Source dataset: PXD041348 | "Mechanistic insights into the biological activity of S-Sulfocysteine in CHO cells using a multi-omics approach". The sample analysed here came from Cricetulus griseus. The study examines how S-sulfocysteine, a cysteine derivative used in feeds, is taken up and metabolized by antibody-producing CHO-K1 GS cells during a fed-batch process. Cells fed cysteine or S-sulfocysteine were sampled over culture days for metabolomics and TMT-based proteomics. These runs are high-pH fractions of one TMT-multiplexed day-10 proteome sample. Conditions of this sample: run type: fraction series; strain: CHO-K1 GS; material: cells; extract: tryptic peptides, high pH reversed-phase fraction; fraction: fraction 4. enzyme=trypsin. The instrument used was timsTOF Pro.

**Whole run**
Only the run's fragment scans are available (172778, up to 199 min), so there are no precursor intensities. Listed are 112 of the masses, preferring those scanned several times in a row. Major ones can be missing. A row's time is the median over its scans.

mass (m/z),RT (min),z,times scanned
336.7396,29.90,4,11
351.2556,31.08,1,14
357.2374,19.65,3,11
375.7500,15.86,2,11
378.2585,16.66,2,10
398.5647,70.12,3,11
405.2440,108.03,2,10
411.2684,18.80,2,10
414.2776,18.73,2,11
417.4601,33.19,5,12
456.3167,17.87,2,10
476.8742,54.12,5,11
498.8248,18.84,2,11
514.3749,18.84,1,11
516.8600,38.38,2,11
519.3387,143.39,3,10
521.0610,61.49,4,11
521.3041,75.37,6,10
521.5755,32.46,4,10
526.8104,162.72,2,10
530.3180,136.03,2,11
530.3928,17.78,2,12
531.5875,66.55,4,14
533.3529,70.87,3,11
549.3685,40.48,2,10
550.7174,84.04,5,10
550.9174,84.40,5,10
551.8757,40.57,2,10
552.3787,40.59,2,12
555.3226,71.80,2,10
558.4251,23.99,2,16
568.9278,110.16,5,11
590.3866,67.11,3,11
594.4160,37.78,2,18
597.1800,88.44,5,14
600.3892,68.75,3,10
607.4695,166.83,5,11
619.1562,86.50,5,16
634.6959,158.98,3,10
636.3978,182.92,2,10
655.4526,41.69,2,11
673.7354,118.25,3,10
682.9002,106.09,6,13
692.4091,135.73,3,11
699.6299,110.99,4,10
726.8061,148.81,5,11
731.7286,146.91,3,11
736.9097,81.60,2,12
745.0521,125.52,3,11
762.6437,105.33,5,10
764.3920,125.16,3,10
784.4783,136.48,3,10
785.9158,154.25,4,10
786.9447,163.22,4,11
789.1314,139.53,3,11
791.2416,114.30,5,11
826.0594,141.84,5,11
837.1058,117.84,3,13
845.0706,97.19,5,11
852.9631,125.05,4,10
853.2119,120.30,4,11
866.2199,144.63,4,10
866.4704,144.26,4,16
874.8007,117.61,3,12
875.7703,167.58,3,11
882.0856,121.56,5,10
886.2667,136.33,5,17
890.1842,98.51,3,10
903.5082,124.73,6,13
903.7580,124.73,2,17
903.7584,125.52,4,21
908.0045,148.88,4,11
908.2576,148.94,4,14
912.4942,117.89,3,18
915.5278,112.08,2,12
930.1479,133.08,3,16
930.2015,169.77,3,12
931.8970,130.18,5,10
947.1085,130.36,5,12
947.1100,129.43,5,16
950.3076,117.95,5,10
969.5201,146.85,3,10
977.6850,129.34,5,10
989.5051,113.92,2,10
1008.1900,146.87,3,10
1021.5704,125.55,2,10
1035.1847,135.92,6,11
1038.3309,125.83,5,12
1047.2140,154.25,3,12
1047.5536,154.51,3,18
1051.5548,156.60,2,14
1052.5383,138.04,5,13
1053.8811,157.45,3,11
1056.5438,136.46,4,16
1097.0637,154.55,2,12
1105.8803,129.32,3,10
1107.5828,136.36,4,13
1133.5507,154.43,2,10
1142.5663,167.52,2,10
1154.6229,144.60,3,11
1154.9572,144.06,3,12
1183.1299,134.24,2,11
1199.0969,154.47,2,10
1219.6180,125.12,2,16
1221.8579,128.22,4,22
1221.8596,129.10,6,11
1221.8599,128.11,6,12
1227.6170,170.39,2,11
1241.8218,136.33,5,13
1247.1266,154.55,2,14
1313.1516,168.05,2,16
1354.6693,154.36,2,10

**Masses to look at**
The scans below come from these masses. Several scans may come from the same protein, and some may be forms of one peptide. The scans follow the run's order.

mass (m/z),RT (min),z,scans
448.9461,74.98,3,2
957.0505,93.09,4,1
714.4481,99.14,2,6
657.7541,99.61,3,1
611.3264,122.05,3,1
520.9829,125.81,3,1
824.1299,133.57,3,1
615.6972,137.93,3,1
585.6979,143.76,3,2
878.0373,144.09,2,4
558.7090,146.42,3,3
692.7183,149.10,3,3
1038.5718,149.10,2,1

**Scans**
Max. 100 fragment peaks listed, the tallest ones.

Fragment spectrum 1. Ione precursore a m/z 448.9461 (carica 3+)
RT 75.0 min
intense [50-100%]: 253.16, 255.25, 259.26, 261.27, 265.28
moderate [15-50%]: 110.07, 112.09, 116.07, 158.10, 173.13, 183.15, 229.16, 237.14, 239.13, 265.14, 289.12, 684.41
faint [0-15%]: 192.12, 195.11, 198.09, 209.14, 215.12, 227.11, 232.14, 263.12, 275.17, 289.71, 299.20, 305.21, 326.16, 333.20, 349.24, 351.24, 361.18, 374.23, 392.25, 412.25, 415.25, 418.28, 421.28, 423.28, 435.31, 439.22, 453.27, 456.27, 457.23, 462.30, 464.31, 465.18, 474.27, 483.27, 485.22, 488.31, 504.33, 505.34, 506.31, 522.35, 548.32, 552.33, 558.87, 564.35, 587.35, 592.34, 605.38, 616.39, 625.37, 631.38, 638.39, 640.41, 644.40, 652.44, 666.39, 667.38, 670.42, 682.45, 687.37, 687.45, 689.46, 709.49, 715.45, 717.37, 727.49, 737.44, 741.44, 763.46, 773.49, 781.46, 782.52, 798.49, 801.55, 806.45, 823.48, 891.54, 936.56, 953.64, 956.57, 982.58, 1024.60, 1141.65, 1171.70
Annotated peaks: 232.14 = y2 +GR | 361.18 = y3 +E | 474.27 = y4 +L | 587.35 = y5 +L | 684.41 = y6 +P | 392.25 = b1 +(tmtpro)-S | 158.10 = y1-NH3 | 666.39 = y6-H2O | 667.38 = y6-NH3 | 823.48 = y7-NH3 | 936.56 = y8-NH3 | 112.09 = imm R-NH3
Interpretation: (tmtpro)-SIRPLLEGR, high
Protein: ATP-dependent RNA helicase (Ddx18, A0A9J7JSD0)

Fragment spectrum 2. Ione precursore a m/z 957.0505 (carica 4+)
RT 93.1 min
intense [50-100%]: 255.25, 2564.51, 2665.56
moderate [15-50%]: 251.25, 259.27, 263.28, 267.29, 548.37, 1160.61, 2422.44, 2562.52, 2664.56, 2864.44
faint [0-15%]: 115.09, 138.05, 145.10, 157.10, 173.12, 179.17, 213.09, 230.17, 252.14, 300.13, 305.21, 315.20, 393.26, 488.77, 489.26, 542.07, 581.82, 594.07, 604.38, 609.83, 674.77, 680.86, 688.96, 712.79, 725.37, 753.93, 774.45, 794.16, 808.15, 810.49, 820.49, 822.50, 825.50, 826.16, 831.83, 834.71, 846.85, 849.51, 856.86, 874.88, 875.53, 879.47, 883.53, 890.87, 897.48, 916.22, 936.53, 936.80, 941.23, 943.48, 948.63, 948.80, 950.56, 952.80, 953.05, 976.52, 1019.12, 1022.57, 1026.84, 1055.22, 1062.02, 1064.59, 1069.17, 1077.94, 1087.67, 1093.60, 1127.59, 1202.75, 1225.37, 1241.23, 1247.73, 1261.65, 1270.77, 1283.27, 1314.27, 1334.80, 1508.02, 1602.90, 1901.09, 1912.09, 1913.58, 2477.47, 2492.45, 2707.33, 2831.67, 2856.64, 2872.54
Annotated peaks: 548.37 = y2 +PK(tmtpro) | 879.47 = y5 +DSE | 976.52 = y6 +P | 488.77 = y6++ | 1160.61 = y8 +PS | 1261.65 = y9 +T | 1508.02 = b5 | 2422.44 = b14 | 808.15 = b14+++ | 831.83 = b15+++ +A | 2564.51 = b16 +A | 2665.56 = b17 +T | 950.56 = b19+++ +PS | 1087.67 = b12-H2O++ | 2831.67 = b19-H2O | 952.80 = parent-NH3++++ | 305.21 = intact tag | 953.05 = parent-NH3++++ M+1
Interpretation: (tmtpro)-K(tmtpro)LPQK(tmtpro)PTTLTNGETAATPSPDSEPK(tmtpro), high
Protein: ATP-dependent RNA helicase (Ddx18, A0A9J7JSD0)

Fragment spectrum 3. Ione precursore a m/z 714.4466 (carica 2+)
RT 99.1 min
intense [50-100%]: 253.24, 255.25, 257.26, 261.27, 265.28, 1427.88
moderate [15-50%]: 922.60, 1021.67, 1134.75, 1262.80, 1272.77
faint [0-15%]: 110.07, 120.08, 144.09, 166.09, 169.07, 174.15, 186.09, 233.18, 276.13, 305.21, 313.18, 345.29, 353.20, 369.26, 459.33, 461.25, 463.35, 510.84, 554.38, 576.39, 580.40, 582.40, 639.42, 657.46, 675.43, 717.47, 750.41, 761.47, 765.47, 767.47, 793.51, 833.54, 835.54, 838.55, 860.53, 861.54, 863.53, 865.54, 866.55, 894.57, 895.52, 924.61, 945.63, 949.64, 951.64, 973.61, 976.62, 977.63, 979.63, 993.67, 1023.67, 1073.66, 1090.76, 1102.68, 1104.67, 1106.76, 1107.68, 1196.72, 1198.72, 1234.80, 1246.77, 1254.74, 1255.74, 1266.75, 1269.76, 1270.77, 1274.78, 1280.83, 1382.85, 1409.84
Annotated peaks: 166.09 = y1 +F | 922.60 = b3 +(tmtpro)-K(tmtpro)GQ | 1021.67 = b4 +V | 1134.75 = b5 +I | 1262.80 = b6 +Q | 276.13 = y2-H2O | 993.67 = a4 | 1106.76 = a5 | 1427.88 = parent | 120.08 = imm F
Interpretation: (tmtpro)-K(tmtpro)GQVIQF, high
Protein: 60S ribosomal protein L36a-like isoform X2 (Rpl36al, A0A9J7G205)

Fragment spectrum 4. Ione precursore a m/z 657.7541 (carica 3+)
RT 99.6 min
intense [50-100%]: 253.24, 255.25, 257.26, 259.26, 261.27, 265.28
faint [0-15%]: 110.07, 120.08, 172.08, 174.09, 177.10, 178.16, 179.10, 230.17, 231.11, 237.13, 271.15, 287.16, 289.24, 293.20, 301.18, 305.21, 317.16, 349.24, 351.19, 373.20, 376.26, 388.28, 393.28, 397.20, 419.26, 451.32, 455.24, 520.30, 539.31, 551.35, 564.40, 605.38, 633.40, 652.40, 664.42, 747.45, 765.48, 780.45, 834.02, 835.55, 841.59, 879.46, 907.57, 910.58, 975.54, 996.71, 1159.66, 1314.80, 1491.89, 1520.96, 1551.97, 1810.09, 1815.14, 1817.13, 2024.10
Annotated peaks: 451.32 = y1 +K(tmtpro) | 564.40 = y2 +L | 996.71 = y3 +K(tmtpro) | 419.26 = b1 +(tmtpro)-N | 520.30 = b2 +T | 975.54 = b6 | 305.21 = intact tag
Interpretation: (tmtpro)-NTLNIDK(tmtpro)LK(tmtpro), high
Protein: Nucleoporin p58/p45 (Nup58, G3H8R9)

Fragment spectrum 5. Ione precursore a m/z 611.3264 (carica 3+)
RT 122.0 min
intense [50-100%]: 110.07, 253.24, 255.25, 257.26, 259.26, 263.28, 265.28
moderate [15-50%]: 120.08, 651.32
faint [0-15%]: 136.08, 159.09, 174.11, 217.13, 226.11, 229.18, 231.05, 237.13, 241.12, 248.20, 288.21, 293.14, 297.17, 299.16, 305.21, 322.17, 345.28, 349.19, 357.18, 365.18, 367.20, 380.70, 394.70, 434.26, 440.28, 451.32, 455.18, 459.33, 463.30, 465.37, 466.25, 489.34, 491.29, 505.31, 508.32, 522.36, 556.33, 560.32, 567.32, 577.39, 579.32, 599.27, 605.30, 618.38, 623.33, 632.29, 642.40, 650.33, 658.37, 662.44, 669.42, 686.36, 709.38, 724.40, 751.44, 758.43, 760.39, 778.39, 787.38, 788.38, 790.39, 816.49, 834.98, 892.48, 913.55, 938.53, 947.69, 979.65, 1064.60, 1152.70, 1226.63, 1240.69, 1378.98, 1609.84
Annotated peaks: 451.32 = y1 +K(tmtpro) | 522.36 = y2 +A | 669.42 = y3 +F | 816.49 = y4 +F | 913.55 = y5 +P | 491.29 = b1 +(tmtpro)-W | 651.32 = b2 +C(cam) | 788.38 = b3 +H | 394.70 = b3++ | 463.30 = a1 | 623.33 = a2 | 760.39 = a3 | 110.07 = imm H | 120.08 = imm F | 159.09 = imm W | 305.21 = intact tag
Interpretation: (tmtpro)-WC(cam)HMPFFAK(tmtpro), very high
Protein: RNA polymerase-associated protein RTF1 homolog (Rtf1, A0A8C2M4A2)

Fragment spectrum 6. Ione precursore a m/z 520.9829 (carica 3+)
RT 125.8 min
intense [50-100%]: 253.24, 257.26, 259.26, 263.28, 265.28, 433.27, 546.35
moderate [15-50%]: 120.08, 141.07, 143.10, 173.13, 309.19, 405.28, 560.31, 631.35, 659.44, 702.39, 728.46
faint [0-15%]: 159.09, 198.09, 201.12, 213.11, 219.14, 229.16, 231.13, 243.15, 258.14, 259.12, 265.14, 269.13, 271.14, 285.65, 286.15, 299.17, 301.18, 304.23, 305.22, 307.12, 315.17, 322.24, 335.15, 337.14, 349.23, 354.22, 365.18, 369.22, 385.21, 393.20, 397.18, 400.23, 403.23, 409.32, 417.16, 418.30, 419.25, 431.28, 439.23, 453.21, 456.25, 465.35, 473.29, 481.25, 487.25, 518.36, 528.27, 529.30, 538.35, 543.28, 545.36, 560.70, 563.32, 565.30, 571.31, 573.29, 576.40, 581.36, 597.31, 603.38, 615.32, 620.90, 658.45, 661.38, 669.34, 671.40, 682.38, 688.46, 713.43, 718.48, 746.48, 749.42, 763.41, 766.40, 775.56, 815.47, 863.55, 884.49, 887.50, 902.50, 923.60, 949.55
Annotated peaks: 473.29 = y4 | 560.31 = y5 +S | 631.35 = y6 +A | 702.39 = y7 +A | 815.47 = y8 +L | 902.50 = y9 +S | 433.27 = b1 +(tmtpro)-Q | 546.35 = b2 +L | 659.44 = b3 +L | 746.48 = b4 +S | 286.15 = y2-NH3 | 456.25 = y4-NH3 | 543.28 = y5-NH3 | 884.49 = y9-H2O | 728.46 = b4-H2O | 405.28 = a1 | 518.36 = a2 | 258.14 = int(SGL) | 299.17 = int(GLQ) | 305.22 = intact tag
Interpretation: (tmtpro)-QLLSLAASGLQR, very high
Protein: Nucleoporin p58/p45 (Nup58, G3H8R9)

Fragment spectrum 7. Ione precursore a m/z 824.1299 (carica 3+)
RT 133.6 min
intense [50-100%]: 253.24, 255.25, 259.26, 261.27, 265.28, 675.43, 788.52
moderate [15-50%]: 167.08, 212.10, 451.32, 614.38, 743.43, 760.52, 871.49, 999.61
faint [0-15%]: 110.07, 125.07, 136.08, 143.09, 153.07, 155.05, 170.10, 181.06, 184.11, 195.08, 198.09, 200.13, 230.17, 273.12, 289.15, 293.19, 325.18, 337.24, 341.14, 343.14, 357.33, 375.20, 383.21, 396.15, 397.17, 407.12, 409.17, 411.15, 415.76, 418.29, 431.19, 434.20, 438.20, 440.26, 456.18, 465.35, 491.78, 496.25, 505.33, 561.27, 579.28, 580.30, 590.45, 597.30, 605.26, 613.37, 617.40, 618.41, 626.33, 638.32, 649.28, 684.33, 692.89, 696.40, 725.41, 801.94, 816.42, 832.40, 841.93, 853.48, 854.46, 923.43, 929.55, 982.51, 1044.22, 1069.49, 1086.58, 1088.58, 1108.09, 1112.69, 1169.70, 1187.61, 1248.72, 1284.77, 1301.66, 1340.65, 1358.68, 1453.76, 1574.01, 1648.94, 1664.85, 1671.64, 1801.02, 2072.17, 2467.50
Annotated peaks: 451.32 = y1 +K(tmtpro) | 614.38 = y2 +Y | 743.43 = y3 +E | 871.49 = y4 +Q | 1086.58 = y6 +SQ | 1187.61 = y7 +T | 1301.66 = y8 +N | 1358.68 = y9 +G | 841.93 = y12++ +PNL | 418.29 = b1 +(tmtpro)-I | 505.33 = b2 +S | 618.41 = b3 +L | 675.43 = b4 +G | 788.52 = b5 +I | 999.61 = b7 +PN | 1112.69 = b8 +L | 1169.70 = b9 +G | 725.41 = y3-H2O | 853.48 = y4-H2O | 854.46 = y4-NH3 | 982.51 = y5-NH3 | 1453.76 = y10-H2O | 1664.85 = y12-H2O | 760.52 = a5 | 273.12 = int(GNT) | 325.18 = int(IPN) | 431.19 = int(NTSQ) | 496.25 = int(PNLGN) | 597.30 = int(PNLGNT) | 136.08 = imm Y
Interpretation: (tmtpro)-ISLGIPNLGNTSQQEYK(tmtpro), very high
Protein: BRISC complex subunit Abraxas 2 (Abraxas2, A0A9J7FTA0)

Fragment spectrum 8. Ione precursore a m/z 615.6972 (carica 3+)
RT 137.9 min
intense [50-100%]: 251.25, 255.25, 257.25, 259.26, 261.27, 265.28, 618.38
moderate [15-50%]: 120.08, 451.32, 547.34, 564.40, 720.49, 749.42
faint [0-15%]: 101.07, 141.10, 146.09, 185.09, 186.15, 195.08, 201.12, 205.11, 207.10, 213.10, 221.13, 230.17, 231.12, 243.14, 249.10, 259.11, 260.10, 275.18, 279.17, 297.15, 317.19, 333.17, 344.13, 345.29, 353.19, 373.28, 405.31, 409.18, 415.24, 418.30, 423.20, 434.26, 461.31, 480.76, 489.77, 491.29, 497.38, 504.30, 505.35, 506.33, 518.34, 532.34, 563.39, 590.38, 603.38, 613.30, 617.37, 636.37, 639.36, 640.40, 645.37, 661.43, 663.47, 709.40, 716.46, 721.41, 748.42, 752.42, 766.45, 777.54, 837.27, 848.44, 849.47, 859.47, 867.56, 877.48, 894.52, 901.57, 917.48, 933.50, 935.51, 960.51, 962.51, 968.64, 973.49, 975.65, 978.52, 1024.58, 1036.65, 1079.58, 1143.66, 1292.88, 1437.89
Annotated peaks: 451.32 = y1 +K(tmtpro) | 564.40 = y2 +L | 663.47 = y3 +V | 720.49 = y4 +G | 867.56 = y5 +F | 434.26 = b1 +(tmtpro)-E | 547.34 = b2 +L | 618.38 = b3 +A | 749.42 = b4 +M | 877.48 = b5 +Q | 978.52 = b6 +T | 859.47 = b5-H2O | 960.51 = b6-H2O | 590.38 = a3 | 101.07 = imm Q | 120.08 = imm F
Interpretation: (tmtpro)-ELAMQTFGVLK(tmtpro), very high
Protein: ATP-dependent RNA helicase (Ddx18, A0A9J7JSD0)

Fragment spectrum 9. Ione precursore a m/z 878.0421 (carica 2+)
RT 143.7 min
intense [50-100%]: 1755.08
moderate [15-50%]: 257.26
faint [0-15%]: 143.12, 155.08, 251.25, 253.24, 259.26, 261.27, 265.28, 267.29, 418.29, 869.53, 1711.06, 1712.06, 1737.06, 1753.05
Annotated peaks: 418.29 = b1 +(tmtpro)-L | 869.53 = parent-NH3++ | 1755.08 = parent
Interpretation: (tmtpro)-LINGINIIVATPGR, low
Protein: ATP-dependent RNA helicase (Ddx18, A0A9J7JSD0), if the peptide is right

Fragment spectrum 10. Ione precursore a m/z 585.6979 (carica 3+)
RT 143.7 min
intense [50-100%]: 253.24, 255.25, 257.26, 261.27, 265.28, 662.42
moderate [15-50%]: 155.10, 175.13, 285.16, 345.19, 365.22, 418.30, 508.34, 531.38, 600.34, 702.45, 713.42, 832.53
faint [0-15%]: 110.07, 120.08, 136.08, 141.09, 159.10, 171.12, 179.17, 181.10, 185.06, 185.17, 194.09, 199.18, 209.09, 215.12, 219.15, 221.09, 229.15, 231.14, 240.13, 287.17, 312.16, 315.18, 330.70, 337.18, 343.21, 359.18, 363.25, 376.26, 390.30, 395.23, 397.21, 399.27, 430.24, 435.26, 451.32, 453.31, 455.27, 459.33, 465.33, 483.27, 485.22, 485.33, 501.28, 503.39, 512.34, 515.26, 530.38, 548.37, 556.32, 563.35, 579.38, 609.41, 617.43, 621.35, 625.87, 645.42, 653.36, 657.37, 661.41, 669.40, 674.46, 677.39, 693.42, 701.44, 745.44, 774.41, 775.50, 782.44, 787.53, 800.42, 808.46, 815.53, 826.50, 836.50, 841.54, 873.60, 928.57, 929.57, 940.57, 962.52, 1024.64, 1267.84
Annotated peaks: 430.24 = y4 | 501.28 = y5 +A | 600.34 = y6 +V | 713.42 = y7 +I | 669.40 = y13++ | 418.30 = b1 +(tmtpro)-L | 531.38 = b2 +I | 645.42 = b3 +N | 702.45 = b4 +G | 815.53 = b5 +I | 929.57 = b6 +N | 312.16 = y3-NH3 | 483.27 = y5-H2O | 1024.64 = b7-H2O | 390.30 = a1 | 503.39 = a2 | 617.43 = a3 | 787.53 = a5
Interpretation: (tmtpro)-LINGINIIVATPGR, very high
Protein: ATP-dependent RNA helicase (Ddx18, A0A9J7JSD0)
Apparently also in the isolation window: (tmtpro)-LLMLGLDNAGK(tmtpro), charge 3, m/z 585.02; its peaks: 451.32 = y1 | 508.34 = y2 | 579.38 = y3 | 662.42 = b3 | 693.42 = y4 | 775.50 = b4 | 832.53 = b5

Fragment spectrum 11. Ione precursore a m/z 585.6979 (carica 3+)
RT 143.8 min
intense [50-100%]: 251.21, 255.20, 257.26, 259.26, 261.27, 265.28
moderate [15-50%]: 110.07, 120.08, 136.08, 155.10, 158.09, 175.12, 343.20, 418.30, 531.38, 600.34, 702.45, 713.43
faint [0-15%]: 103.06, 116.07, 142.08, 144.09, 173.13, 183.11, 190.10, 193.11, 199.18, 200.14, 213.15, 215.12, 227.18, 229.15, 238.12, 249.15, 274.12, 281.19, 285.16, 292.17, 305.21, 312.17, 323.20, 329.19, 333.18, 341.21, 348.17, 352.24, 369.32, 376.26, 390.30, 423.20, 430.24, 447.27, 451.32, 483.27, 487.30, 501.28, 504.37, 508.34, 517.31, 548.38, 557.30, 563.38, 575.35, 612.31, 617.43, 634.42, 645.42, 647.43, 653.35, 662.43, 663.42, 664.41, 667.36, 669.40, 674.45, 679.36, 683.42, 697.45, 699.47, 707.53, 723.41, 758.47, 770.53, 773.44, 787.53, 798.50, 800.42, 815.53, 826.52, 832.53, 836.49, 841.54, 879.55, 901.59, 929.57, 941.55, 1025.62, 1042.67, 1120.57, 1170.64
The same precursor as scan 10 and at about the same time. The peaks in common include scan 10's b4, b5, b6, y4, y5, y6, y7 and y13++.
Annotated peaks: 175.12 = y1 +R | 329.19 = y3 +PG | 430.24 = y4 +T | 501.28 = y5 +A | 600.34 = y6 +V | 713.43 = y7 +I | 826.52 = y8 +I | 669.40 = y13++ | 418.30 = b1 +(tmtpro)-L | 531.38 = b2 +I | 645.42 = b3 +N | 702.45 = b4 +G | 815.53 = b5 +I | 929.57 = b6 +N | 1042.67 = b7 +I | 158.09 = y1-NH3 | 215.12 = y2-NH3 | 312.17 = y3-NH3 | 483.27 = y5-H2O | 798.50 = b5-NH3 | 1025.62 = b7-NH3 | 390.30 = a1 | 617.43 = a3 | 674.45 = a4 | 787.53 = a5 | 285.16 = int(ING) | 305.21 = intact tag
Interpretation: (tmtpro)-LINGINIIVATPGR, very high
Protein: ATP-dependent RNA helicase (Ddx18, A0A9J7JSD0)

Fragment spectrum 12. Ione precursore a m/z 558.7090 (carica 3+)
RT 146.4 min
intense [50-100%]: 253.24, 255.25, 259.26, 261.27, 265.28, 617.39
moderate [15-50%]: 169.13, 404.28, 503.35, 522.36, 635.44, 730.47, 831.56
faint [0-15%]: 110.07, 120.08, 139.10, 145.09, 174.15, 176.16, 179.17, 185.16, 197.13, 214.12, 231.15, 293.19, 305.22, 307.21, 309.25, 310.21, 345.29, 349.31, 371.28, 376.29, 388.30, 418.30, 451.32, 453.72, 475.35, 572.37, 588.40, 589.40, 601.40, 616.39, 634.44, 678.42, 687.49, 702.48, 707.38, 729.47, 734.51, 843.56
Annotated peaks: 451.32 = y1 +K(tmtpro) | 522.36 = y2 +A | 635.44 = y3 +I | 734.51 = y4 +V | 831.56 = y5 +P | 404.28 = b1 +(tmtpro)-V | 503.35 = b2 +V | 617.39 = b3 +N | 730.47 = b4 +I | 843.56 = b5 +I | 376.29 = a1 | 475.35 = a2 | 589.40 = a3 | 702.48 = a4 | 310.21 = int(IPV)
Interpretation: (tmtpro)-VVNIIPVIAK(tmtpro), very high
Protein: Neuronal-specific septin-3 (Septin3, A0A9J7GTE0)

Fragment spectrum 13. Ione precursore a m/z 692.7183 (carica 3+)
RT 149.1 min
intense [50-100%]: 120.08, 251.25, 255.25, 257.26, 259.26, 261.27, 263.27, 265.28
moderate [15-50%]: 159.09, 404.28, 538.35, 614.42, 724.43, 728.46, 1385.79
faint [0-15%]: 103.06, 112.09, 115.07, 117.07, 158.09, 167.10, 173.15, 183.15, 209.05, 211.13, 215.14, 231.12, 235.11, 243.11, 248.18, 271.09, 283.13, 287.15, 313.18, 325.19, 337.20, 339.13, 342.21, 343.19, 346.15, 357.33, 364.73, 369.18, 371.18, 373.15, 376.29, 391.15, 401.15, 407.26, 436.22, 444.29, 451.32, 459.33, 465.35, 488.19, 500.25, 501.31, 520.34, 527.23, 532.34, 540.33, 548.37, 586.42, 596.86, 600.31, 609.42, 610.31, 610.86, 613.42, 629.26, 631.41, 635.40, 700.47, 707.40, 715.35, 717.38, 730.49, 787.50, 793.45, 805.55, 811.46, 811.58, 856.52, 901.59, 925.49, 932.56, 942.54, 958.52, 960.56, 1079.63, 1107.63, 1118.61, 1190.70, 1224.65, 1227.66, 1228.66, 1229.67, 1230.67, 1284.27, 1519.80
Annotated peaks: 451.32 = y1 +K(tmtpro) | 538.35 = y2 +S | 724.43 = y3 +W | 811.46 = y4 +S | 958.52 = y5 +F | 404.28 = b1 +(tmtpro)-V | 614.42 = b3 +PL | 728.46 = b4 +N | 856.52 = b5 +Q | 1118.61 = b7 +FD | 520.34 = y2-H2O | 707.40 = y3-NH3 | 793.45 = y4-H2O | 376.29 = a1 | 586.42 = a3 | 700.47 = a4 | 325.19 = int(PLN) | 600.31 = int(PLNQF) | 120.08 = imm F | 159.09 = imm W
Interpretation: (tmtpro)-VPLNQFDFSWSK(tmtpro), very high
Protein: ATP-dependent RNA helicase (Ddx18, A0A9J7JSD0)

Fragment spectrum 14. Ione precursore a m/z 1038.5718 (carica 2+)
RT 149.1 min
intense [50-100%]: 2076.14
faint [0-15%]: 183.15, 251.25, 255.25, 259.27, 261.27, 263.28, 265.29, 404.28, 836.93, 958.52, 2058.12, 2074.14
Annotated peaks: 958.52 = y5 | 836.93 = y11++ | 404.28 = b1 +(tmtpro)-V | 2076.14 = parent
Interpretation: (tmtpro)-VPLNQFDFSWSK(tmtpro), low
Protein: ATP-dependent RNA helicase (Ddx18, A0A9J7JSD0), if the peptide is right

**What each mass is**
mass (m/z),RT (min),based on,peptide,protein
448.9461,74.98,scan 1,(tmtpro)-SIRPLLEGR,Ddx18
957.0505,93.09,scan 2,(tmtpro)-K(tmtpro)LPQK(tmtpro)PTTLTNGETAATPSPDSEPK(tmtpro),Ddx18
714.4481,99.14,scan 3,(tmtpro)-K(tmtpro)GQVIQF,Rpl36al
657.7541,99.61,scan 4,(tmtpro)-NTLNIDK(tmtpro)LK(tmtpro),Nup58
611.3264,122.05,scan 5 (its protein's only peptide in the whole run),(tmtpro)-WC(cam)HMPFFAK(tmtpro),Rtf1 (rests on one peptide)
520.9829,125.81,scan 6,(tmtpro)-QLLSLAASGLQR,Nup58
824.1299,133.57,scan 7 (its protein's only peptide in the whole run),(tmtpro)-ISLGIPNLGNTSQQEYK(tmtpro),Abraxas2 (rests on one peptide)
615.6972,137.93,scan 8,(tmtpro)-ELAMQTFGVLK(tmtpro),Ddx18
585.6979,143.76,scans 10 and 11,(tmtpro)-LINGINIIVATPGR,Ddx18
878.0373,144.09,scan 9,(tmtpro)-LINGINIIVATPGR (uncertain),"Ddx18, if the peptide is right"
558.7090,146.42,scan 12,(tmtpro)-VVNIIPVIAK(tmtpro),Septin3
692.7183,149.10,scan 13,(tmtpro)-VPLNQFDFSWSK(tmtpro),Ddx18
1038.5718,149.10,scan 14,(tmtpro)-VPLNQFDFSWSK(tmtpro) (uncertain),"Ddx18, if the peptide is right"

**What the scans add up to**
- Scans 1, 2, 8, 10, 11 and 13: 5 peptides of ATP-dependent RNA helicase (Ddx18, A0A9J7JSD0). These scans cover residues 82-106, 196-204, 249-259, 285-298 and 533-544 of its 657 residues. Scans 9 and 14 may belong here too.
- Scans 4 and 6: 2 peptides of Nucleoporin p58/p45 (Nup58, G3H8R9). These scans cover residues 280-300 of its 587 residues.